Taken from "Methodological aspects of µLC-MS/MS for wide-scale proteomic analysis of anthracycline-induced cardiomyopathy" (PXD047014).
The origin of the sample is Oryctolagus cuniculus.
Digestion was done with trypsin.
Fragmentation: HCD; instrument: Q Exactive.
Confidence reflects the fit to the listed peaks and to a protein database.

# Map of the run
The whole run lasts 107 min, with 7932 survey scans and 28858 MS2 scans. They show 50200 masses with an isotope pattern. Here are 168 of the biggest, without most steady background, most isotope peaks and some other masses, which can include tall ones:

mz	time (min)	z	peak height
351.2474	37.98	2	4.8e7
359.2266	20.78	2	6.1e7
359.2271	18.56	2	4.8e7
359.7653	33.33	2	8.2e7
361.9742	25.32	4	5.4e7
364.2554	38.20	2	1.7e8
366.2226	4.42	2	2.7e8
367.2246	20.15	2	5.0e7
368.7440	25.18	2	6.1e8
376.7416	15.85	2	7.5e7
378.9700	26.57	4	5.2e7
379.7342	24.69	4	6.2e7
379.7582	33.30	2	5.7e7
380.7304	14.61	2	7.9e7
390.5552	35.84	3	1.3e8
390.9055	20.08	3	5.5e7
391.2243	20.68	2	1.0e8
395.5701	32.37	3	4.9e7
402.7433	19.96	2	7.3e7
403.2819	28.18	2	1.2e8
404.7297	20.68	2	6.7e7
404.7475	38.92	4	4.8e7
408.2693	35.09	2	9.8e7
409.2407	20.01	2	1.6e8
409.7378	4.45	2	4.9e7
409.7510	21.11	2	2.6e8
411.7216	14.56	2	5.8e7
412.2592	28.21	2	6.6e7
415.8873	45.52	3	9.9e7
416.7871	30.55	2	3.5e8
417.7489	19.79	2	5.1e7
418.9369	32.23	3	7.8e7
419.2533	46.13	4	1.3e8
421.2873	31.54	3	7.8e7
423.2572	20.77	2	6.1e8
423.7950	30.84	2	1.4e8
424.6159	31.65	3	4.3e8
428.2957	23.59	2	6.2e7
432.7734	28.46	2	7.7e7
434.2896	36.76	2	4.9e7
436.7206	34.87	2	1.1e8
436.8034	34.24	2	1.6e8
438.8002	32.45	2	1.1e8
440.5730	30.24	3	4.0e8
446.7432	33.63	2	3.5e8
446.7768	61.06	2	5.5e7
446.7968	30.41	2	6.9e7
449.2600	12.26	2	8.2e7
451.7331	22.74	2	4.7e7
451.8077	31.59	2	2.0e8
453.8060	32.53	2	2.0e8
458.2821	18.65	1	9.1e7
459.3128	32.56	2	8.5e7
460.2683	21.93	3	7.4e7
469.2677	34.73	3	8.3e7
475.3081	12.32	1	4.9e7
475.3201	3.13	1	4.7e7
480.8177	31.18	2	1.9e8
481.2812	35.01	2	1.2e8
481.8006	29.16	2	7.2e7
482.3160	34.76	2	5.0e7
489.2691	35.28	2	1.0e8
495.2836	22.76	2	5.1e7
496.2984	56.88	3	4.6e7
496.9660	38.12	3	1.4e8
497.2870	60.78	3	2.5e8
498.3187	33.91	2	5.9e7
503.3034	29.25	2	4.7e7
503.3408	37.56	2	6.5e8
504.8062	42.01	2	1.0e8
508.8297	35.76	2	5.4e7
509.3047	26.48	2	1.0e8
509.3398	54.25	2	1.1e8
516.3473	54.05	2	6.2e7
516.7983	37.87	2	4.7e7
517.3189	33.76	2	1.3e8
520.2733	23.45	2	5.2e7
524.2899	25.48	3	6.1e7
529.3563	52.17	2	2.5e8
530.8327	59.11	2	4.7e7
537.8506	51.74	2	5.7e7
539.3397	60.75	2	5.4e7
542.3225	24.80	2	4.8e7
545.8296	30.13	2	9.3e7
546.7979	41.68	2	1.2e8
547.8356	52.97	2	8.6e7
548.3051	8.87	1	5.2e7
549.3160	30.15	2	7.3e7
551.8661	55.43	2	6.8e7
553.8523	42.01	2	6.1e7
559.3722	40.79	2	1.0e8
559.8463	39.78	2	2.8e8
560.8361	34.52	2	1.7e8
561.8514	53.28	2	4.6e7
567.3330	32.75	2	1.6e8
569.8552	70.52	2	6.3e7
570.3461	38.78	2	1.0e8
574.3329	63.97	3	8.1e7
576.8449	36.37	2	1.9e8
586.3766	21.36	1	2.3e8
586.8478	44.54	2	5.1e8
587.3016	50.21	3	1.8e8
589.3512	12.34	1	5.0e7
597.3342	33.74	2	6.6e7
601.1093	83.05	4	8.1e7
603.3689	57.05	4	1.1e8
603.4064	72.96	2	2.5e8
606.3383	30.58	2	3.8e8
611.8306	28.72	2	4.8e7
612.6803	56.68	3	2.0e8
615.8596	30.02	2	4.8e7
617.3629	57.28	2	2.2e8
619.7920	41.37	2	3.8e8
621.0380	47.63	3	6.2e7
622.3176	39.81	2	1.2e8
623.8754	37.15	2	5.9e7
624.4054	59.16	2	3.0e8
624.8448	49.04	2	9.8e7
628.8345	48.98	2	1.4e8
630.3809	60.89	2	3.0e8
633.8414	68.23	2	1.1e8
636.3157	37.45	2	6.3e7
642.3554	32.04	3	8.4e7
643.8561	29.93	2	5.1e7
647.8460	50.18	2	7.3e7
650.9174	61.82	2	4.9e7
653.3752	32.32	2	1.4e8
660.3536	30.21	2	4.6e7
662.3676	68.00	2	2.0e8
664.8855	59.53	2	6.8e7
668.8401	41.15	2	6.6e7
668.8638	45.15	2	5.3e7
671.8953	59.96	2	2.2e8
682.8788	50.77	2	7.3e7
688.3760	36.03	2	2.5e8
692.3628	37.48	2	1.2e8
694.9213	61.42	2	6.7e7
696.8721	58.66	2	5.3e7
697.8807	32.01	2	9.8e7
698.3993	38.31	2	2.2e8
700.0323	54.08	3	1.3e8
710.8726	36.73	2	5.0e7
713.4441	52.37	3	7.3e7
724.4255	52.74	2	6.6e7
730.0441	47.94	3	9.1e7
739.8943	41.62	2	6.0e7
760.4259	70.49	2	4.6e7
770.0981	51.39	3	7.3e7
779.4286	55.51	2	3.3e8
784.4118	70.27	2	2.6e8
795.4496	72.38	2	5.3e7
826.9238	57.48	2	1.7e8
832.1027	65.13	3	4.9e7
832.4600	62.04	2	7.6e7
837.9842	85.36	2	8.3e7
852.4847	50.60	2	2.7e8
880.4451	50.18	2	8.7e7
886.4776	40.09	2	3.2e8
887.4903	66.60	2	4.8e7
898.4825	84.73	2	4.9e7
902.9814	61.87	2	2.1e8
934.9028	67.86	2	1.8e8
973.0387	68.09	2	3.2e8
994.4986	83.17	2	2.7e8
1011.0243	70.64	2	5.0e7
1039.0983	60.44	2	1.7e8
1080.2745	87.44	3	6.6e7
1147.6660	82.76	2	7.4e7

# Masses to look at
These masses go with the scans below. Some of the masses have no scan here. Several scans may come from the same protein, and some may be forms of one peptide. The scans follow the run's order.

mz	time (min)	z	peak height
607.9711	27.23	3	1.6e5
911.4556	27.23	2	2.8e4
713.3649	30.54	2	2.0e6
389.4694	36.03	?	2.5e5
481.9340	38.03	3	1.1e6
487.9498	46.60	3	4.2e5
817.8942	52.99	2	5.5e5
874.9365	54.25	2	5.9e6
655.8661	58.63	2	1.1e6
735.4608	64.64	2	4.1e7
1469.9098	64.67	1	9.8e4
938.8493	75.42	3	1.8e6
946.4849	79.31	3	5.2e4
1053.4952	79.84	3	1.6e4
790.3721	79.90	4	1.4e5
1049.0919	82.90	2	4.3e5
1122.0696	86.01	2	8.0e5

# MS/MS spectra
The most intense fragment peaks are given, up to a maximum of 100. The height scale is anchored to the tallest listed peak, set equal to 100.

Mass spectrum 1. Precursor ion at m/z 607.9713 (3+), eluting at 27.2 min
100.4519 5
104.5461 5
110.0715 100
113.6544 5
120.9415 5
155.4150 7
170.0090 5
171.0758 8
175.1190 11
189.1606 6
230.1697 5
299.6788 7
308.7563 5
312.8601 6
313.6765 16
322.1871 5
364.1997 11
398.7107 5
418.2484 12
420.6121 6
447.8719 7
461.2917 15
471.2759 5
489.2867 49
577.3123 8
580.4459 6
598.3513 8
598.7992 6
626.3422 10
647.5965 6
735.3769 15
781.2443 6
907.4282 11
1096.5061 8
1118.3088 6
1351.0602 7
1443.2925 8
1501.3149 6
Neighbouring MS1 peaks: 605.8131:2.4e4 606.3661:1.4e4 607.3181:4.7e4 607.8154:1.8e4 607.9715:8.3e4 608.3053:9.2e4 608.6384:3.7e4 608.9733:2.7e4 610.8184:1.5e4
Annotation:
175.1190	y1 +R
577.3123	y5
735.3769	y7 +GT
907.4282	y9 +GD
418.2484	b2 +[TMT6plex]-TS
489.2867	b3 +A
626.3422	b4 +H
313.6765	b4++
364.1997	b5++ +T
471.2759	b3-H2O
398.7107	b6-H2O++
461.2917	a3
598.3513	a4
110.0715	H immonium
230.1697	whole tag
Candidates, best first:
- [TMT6plex]-TSAHTSTGDGTAMVTR	99%
Source protein: Succinate dehydrogenase [ubiquinone] flavoprotein subunit, mitochondrial (SDHA, G1U7G6)

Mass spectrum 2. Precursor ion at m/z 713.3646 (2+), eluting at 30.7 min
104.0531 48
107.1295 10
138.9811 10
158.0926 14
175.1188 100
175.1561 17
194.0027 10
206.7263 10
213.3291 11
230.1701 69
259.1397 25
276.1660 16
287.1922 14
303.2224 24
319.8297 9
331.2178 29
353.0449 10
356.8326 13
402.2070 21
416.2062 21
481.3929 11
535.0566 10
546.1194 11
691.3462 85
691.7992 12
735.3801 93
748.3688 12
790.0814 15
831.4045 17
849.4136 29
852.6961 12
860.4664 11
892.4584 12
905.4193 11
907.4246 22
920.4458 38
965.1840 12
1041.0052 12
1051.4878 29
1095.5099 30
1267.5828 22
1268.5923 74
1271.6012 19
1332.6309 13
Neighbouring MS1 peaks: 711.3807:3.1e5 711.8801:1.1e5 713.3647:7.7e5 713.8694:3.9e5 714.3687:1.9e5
Compared with scan 1, this peptide measures about 396.18 Da lighter. The peaks in common include that scan's y1, y7 and y9.
Annotation:
175.1188	y1 +R
276.1660	y2 +T
735.3801	y7
907.4246	y9 +GD
1095.5099	y11 +ST
331.2178	b1 +[TMT6plex]-T
691.3462	b5
748.3688	b6 +G
849.4136	b7 +T
920.4458	b8 +A
1051.4878	b9 +M
158.0926	y1-NH3
259.1397	y2-NH3
831.4045	b7-H2O
303.2224	a1
892.4584	a8
104.0531	M immonium
230.1701	whole tag
Candidates, best first:
- [TMT6plex]-TSTGDGTAMVTR	99%
Source protein: Succinate dehydrogenase [ubiquinone] flavoprotein subunit, mitochondrial (SDHA, G1U7G6)

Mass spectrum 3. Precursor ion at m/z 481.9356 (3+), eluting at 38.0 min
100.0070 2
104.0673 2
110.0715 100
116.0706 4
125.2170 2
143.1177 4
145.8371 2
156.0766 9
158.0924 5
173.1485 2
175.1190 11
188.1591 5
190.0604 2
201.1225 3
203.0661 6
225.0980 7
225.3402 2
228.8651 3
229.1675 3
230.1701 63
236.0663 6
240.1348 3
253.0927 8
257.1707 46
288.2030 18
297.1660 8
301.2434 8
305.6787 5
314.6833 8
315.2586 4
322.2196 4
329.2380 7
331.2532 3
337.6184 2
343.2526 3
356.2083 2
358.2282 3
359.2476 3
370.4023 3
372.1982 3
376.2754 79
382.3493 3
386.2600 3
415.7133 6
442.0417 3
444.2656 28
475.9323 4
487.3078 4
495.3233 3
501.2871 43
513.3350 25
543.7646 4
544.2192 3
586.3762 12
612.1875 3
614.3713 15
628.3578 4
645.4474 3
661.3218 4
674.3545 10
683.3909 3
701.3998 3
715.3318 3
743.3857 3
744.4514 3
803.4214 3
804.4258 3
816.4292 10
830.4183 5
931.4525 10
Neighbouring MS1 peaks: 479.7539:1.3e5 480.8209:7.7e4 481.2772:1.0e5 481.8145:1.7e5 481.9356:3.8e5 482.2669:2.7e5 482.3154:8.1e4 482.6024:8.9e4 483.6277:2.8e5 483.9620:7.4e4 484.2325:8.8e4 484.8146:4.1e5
Annotation:
376.2754	y1 +K[TMT6plex]
513.3350	y2 +H
257.1707	y2++
628.3578	y3 +D
314.6833	y3++
743.3857	y4 +D
372.1982	y4++
830.4183	y5 +S
415.7133	y5++
329.2380	b1 +[TMT6plex]-V
444.2656	b2 +D
501.2871	b3 +G
614.3713	b4 +L
701.3998	b5 +S
816.4292	b6 +D
931.4525	b7 +D
359.2476	y1-NH3
495.3233	y2-H2O
305.6787	y3-H2O++
683.3909	b5-H2O
301.2434	a1
586.3762	a4
475.9323	prec-H2O+++
201.1225	LS internal
203.0661	SD internal
225.0980	DH-CO internal
253.0927	DH internal
110.0715	H immonium
230.1701	whole tag
Candidates, best first:
- [TMT6plex]-VDGLSDDHK[TMT6plex]	99%
Source protein: Ras-related GTP-binding protein (RRAGC, G1TBT4)

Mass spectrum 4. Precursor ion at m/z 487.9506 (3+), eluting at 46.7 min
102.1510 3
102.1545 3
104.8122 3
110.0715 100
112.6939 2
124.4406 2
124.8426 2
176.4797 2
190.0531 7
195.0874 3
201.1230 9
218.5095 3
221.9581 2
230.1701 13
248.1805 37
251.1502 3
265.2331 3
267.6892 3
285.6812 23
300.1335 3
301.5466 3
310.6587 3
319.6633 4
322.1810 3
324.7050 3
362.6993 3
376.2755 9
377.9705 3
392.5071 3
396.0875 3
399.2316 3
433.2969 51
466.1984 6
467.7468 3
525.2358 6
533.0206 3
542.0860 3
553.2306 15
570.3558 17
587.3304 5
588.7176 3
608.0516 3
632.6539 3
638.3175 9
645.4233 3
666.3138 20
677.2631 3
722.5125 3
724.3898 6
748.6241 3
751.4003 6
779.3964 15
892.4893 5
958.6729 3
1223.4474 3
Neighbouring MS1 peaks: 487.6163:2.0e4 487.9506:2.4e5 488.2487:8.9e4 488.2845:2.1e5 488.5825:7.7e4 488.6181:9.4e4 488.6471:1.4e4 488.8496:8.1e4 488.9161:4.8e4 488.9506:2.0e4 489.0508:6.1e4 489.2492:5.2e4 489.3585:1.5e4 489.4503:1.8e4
Annotation:
376.2755	y1 +K[TMT6plex]
433.2969	y2 +G
570.3558	y3 +H
285.6812	y3++
466.1984	b2 +[TMT6plex]-C[Methylthio]S
553.2306	b3 +S
666.3138	b4 +I
779.3964	b5 +L
892.4893	b6 +L
525.2358	a3
638.3175	a4
751.4003	a5
195.0874	HG internal
201.1230	SI internal
251.1502	LH internal
110.0715	H immonium
230.1701	whole tag
Candidates, best first:
- [TMT6plex]-C[Methylthio]SSILLHGK[TMT6plex]	99%
Source protein: Sodium/potassium-transporting ATPase subunit alpha-1 (ATP1A1, Q9N0Z6)

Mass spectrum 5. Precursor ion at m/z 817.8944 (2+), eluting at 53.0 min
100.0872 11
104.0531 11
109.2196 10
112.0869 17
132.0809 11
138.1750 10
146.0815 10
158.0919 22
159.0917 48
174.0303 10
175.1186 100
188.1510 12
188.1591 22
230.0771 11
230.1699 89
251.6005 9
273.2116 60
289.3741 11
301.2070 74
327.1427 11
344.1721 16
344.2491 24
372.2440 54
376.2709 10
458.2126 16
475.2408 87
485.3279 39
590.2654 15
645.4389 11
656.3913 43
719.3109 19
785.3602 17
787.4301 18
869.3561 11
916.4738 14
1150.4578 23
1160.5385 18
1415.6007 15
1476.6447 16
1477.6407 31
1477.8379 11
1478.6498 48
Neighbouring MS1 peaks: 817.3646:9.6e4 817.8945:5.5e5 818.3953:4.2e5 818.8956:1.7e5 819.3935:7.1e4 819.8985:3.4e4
Annotation:
175.1186	y1 +R
475.2408	y3 +NW
590.2654	y4 +D
719.3109	y5 +E
1150.4578	y9
301.2070	b1 +[TMT6plex]-A
372.2440	b2 +A
485.3279	b3 +L
656.3913	b5 +GN
787.4301	b6 +M
916.4738	b7 +E
1160.5385	b9 +ED
158.0919	y1-NH3
344.1721	y2-NH3
458.2126	y3-NH3
273.2116	a1
344.2491	a2
230.0771	DN internal
104.0531	M immonium
112.0869	R-NH3 immonium
159.0917	W immonium
230.1699	whole tag
Candidates, best first:
- [TMT6plex]-AALGNMEEDNWR	99%
Source protein: Succinate dehydrogenase [ubiquinone] flavoprotein subunit, mitochondrial (SDHA, G1U7G6)

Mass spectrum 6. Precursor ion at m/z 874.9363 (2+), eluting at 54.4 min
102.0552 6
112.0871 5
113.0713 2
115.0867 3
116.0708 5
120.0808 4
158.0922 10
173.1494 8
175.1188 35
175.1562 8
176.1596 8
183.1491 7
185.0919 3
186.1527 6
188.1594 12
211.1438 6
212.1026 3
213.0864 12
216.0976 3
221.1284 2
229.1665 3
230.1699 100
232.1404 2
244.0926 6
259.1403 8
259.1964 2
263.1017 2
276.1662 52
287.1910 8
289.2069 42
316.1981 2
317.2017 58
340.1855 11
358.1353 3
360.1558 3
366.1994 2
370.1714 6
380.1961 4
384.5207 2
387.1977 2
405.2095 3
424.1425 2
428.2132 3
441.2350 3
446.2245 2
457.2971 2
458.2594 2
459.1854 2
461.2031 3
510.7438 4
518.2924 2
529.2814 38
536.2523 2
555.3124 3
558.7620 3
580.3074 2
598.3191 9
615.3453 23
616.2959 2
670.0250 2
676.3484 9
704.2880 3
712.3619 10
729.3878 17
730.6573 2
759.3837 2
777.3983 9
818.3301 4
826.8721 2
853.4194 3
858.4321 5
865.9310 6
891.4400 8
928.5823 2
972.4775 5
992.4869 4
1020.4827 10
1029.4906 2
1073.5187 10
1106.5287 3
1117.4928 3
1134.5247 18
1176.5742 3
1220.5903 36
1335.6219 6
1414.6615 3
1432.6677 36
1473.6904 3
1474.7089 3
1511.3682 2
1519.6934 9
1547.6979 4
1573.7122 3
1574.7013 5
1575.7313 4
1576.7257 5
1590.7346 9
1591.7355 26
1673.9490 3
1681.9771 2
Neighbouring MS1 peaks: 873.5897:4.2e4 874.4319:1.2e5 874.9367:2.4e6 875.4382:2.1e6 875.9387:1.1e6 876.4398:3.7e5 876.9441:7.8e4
Annotation:
175.1188	y1 +R
276.1662	y2 +T
405.2095	y3 +E
518.2924	y4 +L
615.3453	y5 +P
729.3878	y6 +N
858.4321	y7 +E
972.4775	y8 +N
1073.5187	y9 +T
1220.5903	y10 +F
1335.6219	y11 +D
1432.6677	y12 +P
317.2017	b1 +[TMT6plex]-S
529.2814	b3 +PD
676.3484	b4 +F
777.3983	b5 +T
891.4400	b6 +N
1020.4827	b7 +E
1134.5247	b8 +N
158.0922	y1-NH3
259.1403	y2-NH3
387.1977	y3-H2O
598.3191	y5-NH3
712.3619	y6-NH3
1414.6615	y12-H2O
759.3837	b5-H2O
1117.4928	b8-NH3
289.2069	a1
992.4869	a7
1106.5287	a8
865.9310	prec-H2O++
183.1491	PL-CO internal
185.0919	PD-CO internal
211.1438	PL internal
212.1026	NP internal
213.0864	PD internal
216.0976	TN internal
244.0926	NE internal
263.1017	DF internal
340.1855	PLE internal
358.1353	NEN internal
360.1558	PDF internal
441.2350	PLET internal
459.1854	TNEN internal
461.2031	PDFT internal
704.2880	PDFTNE internal
102.0552	E immonium
112.0871	R-NH3 immonium
120.0808	F immonium
230.1699	whole tag
Candidates, best first:
- [TMT6plex]-SPDFTNENPLETR	99%
Source protein: Sodium/potassium-transporting ATPase subunit alpha-1 (ATP1A1, Q9N0Z6)

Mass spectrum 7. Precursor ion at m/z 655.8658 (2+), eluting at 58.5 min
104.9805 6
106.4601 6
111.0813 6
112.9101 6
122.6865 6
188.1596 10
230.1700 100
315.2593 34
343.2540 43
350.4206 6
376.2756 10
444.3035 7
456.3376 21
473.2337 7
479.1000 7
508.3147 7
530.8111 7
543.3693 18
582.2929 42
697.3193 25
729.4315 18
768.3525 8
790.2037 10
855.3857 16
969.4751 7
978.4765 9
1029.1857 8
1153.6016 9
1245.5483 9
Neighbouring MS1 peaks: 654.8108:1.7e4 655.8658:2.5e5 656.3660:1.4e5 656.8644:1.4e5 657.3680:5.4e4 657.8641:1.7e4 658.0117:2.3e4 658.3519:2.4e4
Annotation:
376.2756	y1 +K[TMT6plex]
582.2929	y3 +GC[Methylthio]
697.3193	y4 +N[Deamidated]
768.3525	y5 +A
855.3857	y6 +S
343.2540	b1 +[TMT6plex]-I
456.3376	b2 +I
543.3693	b3 +S
729.4315	b5 +AN[Deamidated]
315.2593	a1
230.1700	whole tag
Candidates, best first:
- [TMT6plex]-IISAN[Deamidated]GC[Methylthio]K[TMT6plex]	99%
Source protein: Sodium/potassium-transporting ATPase subunit alpha-1 (ATP1A1, Q9N0Z6)

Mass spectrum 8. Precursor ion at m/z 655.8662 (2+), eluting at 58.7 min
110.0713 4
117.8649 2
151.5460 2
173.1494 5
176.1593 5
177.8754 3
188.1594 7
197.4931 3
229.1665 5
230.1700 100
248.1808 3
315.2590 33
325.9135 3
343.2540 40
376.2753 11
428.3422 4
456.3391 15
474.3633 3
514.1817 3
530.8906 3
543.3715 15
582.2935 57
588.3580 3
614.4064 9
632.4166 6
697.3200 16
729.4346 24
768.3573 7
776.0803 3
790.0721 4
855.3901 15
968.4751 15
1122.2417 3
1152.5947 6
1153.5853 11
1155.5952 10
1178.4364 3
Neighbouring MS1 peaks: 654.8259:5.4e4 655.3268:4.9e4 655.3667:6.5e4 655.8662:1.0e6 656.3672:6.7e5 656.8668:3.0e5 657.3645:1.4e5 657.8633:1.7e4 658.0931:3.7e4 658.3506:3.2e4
Same precursor as scan 7 and at about the same time. Shared peaks include that scan's b2, b3, b5, y1, y3, y4, y5 and y6.
Annotation:
376.2753	y1 +K[TMT6plex]
582.2935	y3 +GC[Methylthio]
697.3200	y4 +N[Deamidated]
768.3573	y5 +A
855.3901	y6 +S
968.4751	y7 +I
343.2540	b1 +[TMT6plex]-I
456.3391	b2 +I
543.3715	b3 +S
614.4064	b4 +A
729.4346	b5 +N[Deamidated]
315.2590	a1
428.3422	a2
230.1700	whole tag
Candidates, best first:
- [TMT6plex]-IISAN[Deamidated]GC[Methylthio]K[TMT6plex]	99%
Source protein: Sodium/potassium-transporting ATPase subunit alpha-1 (ATP1A1, Q9N0Z6)

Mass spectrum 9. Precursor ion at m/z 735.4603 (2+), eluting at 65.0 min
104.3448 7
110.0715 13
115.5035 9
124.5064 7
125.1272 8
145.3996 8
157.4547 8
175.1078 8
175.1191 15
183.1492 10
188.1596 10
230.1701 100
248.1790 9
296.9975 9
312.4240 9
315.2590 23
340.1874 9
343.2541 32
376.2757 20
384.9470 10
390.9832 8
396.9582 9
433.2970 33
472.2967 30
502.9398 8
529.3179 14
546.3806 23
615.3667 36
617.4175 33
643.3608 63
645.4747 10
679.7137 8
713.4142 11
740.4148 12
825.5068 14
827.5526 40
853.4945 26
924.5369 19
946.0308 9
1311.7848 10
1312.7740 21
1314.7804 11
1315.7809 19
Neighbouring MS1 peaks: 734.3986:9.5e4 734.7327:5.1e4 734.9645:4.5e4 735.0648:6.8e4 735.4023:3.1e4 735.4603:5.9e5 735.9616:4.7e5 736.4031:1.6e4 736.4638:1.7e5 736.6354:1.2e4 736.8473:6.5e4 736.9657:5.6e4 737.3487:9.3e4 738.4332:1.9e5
Annotation:
376.2757	y1 +K[TMT6plex]
433.2970	y2 +G
546.3806	y3 +L
617.4175	y4 +A
827.5526	y6 +PI
343.2541	b1 +[TMT6plex]-L
472.2967	b2 +E
529.3179	b3 +G
643.3608	b4 +N
740.4148	b5 +P
853.4945	b6 +I
924.5369	b7 +A
315.2590	a1
615.3667	a4
825.5068	a6
230.1701	whole tag
Candidates, best first:
- [TMT6plex]-LEGNPIALGK[TMT6plex]	99%
Source protein: Mimecan (OGN, Q8MJF1)

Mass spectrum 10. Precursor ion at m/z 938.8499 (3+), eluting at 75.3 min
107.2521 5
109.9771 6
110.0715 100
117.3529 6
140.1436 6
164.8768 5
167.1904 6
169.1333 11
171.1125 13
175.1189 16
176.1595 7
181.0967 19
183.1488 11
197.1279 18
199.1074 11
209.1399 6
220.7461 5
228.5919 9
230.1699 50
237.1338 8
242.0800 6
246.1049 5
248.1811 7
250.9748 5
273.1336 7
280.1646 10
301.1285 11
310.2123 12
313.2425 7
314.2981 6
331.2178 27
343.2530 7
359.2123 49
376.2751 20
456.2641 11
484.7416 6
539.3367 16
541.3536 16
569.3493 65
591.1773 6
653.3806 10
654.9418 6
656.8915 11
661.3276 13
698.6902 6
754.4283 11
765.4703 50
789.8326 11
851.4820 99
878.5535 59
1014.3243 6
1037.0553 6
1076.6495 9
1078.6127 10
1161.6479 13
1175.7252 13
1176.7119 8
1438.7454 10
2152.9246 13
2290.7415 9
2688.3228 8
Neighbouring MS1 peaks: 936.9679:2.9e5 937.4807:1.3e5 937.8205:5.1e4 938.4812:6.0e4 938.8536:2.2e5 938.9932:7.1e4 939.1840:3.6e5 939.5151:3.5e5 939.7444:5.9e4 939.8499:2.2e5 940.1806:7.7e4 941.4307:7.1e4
Annotation:
376.2751	y1 +K[TMT6plex]
539.3367	y2 +Y
653.3806	y3 +N
754.4283	y4 +T
851.4820	y5 +P
1078.6127	y8 +GGI
359.2123	b1 +[TMT6plex]-E
456.2641	b2 +P
569.3493	b3 +I
765.4703	b5 +PV
878.5535	b6 +L
1076.6495	b8 +PT
1175.7252	b9 +V
656.8915	b10++ +H
1161.6479	y9-CH4SO
1438.7454	y11-CH4SO
331.2178	a1
541.3536	a3
169.1333	PV-CO internal
171.1125	GI internal
181.0967	PT-H2O internal
197.1279	PV internal
199.1074	PT internal
209.1399	VH-CO internal
237.1338	VH internal
273.1336	HY-CO internal
301.1285	HY internal
310.2123	IPV internal
110.0715	H immonium
230.1699	whole tag
Candidates, best first:
- [TMT6plex]-EPIPVLPTVHYNM[Oxidation]GGIPTNYK[TMT6plex]	99%
Source protein: Succinate dehydrogenase [ubiquinone] flavoprotein subunit, mitochondrial (SDHA, G1U7G6)

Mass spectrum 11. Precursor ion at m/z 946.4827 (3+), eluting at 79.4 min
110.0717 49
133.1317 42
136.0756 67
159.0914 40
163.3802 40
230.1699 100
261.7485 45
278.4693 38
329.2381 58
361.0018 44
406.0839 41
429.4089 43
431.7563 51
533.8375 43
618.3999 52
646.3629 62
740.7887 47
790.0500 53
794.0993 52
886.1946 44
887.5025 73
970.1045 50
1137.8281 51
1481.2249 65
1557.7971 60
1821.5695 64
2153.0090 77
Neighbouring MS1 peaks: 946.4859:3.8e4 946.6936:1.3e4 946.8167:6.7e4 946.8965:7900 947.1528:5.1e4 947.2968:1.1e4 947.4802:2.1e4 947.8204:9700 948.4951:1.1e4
Annotation:
618.3999	y3 +ELK[TMT6plex]
329.2381	b1 +[TMT6plex]-V
646.3629	b4 +SET
887.5025	b6 +LQ
110.0717	H immonium
136.0756	Y immonium
159.0914	W immonium
230.1699	whole tag
Candidates, best first:
- [TMT6plex]-VSETLQEIYSSEWDGHEELK[TMT6plex]	60%
Source protein: Bridging integrator 2 (BIN2, G1SUW1), if the peptide is right

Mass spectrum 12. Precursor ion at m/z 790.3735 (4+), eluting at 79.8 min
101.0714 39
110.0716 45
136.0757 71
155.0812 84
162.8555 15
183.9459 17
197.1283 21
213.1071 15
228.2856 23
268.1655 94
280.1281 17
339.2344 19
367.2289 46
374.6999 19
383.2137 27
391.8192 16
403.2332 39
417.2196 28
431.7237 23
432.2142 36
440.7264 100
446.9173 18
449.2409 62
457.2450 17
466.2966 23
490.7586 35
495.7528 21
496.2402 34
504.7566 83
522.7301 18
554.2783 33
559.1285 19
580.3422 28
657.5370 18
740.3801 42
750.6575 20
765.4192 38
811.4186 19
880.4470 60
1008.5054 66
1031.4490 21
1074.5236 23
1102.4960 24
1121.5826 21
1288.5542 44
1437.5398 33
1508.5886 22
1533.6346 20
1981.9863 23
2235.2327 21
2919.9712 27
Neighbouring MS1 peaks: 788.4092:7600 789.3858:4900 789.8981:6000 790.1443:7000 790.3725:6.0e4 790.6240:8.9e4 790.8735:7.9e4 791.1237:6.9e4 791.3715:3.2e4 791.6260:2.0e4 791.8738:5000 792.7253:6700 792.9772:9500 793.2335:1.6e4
Annotation:
417.2196	y4
554.2783	y5 +H
740.3801	y7 +SV
811.4186	y8 +A
1031.4490	y10 +AC[Methylthio]
1102.4960	y11 +A
1288.5542	y13 +GE
1437.5398	y14 +C[Methylthio]
1508.5886	y15 +A
367.2289	b1 +[TMT6plex]-H
466.2966	b2 +V
580.3422	b3 +N
765.4192	b5 +GQ
383.2137	b5++
880.4470	b6 +D
440.7264	b6++
1008.5054	b7 +Q
504.7566	b7++
1121.5826	b8 +I
374.6999	b5-NH3++
431.7237	b6-H2O++
432.2142	b6-NH3++
495.7528	b7-H2O++
496.2402	b7-NH3++
339.2344	a1
155.0812	PG internal
197.1283	VP internal
268.1655	PGL internal
101.0714	Q immonium
110.0716	H immonium
136.0757	Y immonium
Candidates, best first:
- [TMT6plex]-HVNGQDQIVPGLYAC[Methylthio]GEAAC[Methylthio]ASVHGANR	99%
Source protein: Succinate dehydrogenase [ubiquinone] flavoprotein subunit, mitochondrial (SDHA, G1U7G6)

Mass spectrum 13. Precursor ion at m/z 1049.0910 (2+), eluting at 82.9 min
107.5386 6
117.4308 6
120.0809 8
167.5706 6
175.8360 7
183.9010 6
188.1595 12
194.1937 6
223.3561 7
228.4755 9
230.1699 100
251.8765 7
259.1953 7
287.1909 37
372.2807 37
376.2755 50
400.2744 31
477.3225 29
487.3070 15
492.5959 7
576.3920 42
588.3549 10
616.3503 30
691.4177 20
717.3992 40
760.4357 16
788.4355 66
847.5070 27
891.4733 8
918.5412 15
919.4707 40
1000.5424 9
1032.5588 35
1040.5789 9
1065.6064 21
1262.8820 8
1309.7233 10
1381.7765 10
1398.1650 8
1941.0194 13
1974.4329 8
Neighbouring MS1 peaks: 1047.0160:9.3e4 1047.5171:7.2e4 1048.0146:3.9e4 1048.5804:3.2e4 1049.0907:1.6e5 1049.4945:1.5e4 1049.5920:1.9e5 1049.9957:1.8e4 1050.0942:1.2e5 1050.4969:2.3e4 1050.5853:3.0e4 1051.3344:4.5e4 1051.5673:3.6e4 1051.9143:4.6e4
Annotation:
376.2755	y1 +K[TMT6plex]
477.3225	y2 +T
576.3920	y3 +V
691.4177	y4 +D
847.5070	y6 +GV
918.5412	y7 +A
1065.6064	y8 +F
1309.7233	y10 +MI
287.1909	b1 +[TMT6plex]-G
400.2744	b2 +I
487.3070	b3 +S
616.3503	b4 +E
717.3992	b5 +T
788.4355	b6 +A
919.4707	b7 +M
1032.5588	b8 +I
259.1953	a1
372.2807	a2
588.3549	a4
760.4357	a6
891.4733	a7
1040.5789	prec-NH3++
120.0809	F immonium
230.1699	whole tag
Candidates, best first:
- [TMT6plex]-GISETAMIFAGVDVTK[TMT6plex]	99%
Source protein: Succinate dehydrogenase [ubiquinone] flavoprotein subunit, mitochondrial (SDHA, G1U7G6)

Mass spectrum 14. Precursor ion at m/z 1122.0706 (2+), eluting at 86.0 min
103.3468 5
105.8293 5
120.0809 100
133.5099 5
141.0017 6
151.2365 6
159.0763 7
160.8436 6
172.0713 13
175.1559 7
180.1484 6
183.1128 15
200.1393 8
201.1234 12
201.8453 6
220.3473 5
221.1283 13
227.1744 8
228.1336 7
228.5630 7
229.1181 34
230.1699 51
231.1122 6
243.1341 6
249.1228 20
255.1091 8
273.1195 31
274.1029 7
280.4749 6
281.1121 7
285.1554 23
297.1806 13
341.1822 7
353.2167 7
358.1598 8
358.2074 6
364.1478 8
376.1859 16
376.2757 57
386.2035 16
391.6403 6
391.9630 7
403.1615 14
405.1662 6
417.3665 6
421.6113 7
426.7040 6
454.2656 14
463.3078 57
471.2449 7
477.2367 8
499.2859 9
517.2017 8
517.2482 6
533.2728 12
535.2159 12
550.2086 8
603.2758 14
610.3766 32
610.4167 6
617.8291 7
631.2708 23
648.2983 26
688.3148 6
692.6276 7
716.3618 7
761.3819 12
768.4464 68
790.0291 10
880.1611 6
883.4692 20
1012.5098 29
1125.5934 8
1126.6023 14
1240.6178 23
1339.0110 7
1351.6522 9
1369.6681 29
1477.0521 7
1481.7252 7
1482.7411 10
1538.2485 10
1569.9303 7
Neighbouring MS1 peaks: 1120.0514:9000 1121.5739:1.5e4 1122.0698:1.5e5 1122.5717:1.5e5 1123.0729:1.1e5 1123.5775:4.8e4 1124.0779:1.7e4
Annotation:
376.2757	y1 +K[TMT6plex]
463.3078	y2 +S
610.3766	y3 +F
768.4464	y5 +GT
883.4692	y6 +D
1012.5098	y7 +E
1125.5934	y8 +I
1240.6178	y9 +D
1369.6681	y10 +E
1482.7411	y11 +I
229.1181	b2 +LD
376.1859	b3 +F
477.2367	b4 +T
648.2983	b6 +GN
761.3819	b7 +L
1351.6522	y10-H2O
631.2708	b6-NH3
201.1234	a2
159.0763	TG internal
172.0713	GN internal
200.1393	NL-CO internal
221.1283	FT-CO internal
227.1744	LI internal
228.1336	NL internal
231.1122	FT-H2O internal
243.1341	IE internal
249.1228	FT internal
255.1091	TGN-H2O internal
273.1195	TGN internal
274.1029	DGT internal
285.1554	GNL internal
358.1598	IED internal
364.1478	DFT internal
386.2035	TGNL internal
471.2449	LIED internal
120.0809	F immonium
230.1699	whole tag
Candidates, best first:
- LDFTGNLIEDIEDGTFSK[TMT6plex]	99%
Source protein: Mimecan (OGN, Q8MJF1)

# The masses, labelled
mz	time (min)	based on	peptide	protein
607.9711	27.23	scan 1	[TMT6plex]-TSAHTSTGDGTAMVTR	SDHA
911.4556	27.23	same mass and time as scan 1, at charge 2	[TMT6plex]-TSAHTSTGDGTAMVTR	SDHA
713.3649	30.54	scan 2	[TMT6plex]-TSTGDGTAMVTR	SDHA
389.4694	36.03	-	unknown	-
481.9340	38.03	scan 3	[TMT6plex]-VDGLSDDHK[TMT6plex]	RRAGC
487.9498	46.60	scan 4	[TMT6plex]-C[Methylthio]SSILLHGK[TMT6plex]	ATP1A1
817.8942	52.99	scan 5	[TMT6plex]-AALGNMEEDNWR	SDHA
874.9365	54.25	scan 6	[TMT6plex]-SPDFTNENPLETR	ATP1A1
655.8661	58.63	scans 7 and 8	[TMT6plex]-IISAN[Deamidated]GC[Methylthio]K[TMT6plex]	ATP1A1
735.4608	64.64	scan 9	[TMT6plex]-LEGNPIALGK[TMT6plex]	OGN
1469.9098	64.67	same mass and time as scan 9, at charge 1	[TMT6plex]-LEGNPIALGK[TMT6plex]	OGN
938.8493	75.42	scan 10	[TMT6plex]-EPIPVLPTVHYNM[Oxidation]GGIPTNYK[TMT6plex]	SDHA
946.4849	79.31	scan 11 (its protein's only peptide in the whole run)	[TMT6plex]-VSETLQEIYSSEWDGHEELK[TMT6plex] (uncertain)	BIN2, if the peptide is right (rests on one peptide)
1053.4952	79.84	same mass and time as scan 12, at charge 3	[TMT6plex]-HVNGQDQIVPGLYAC[Methylthio]GEAAC[Methylthio]ASVHGANR	SDHA
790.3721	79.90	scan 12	[TMT6plex]-HVNGQDQIVPGLYAC[Methylthio]GEAAC[Methylthio]ASVHGANR	SDHA
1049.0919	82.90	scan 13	[TMT6plex]-GISETAMIFAGVDVTK[TMT6plex]	SDHA
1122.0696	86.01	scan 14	LDFTGNLIEDIEDGTFSK[TMT6plex]	OGN

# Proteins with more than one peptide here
- Scans 1, 2, 5, 10, 12 and 13: 6 peptides of Succinate dehydrogenase [ubiquinone] flavoprotein subunit, mitochondrial (SDHA, G1U7G6). These scans cover residues 143-154, 301-316, 404-440 and 446-473 of its 686 residues.
- Scans 4, 6, 7 and 8: 3 peptides of Sodium/potassium-transporting ATPase subunit alpha-1 (ATP1A1, Q9N0Z6). These scans cover residues 205-212, 228-240 and 518-526 of its 1023 residues.
- Scans 9 and 14: 2 peptides of Mimecan (OGN, Q8MJF1). These scans cover residues 148-165 and 272-281 of its 298 residues.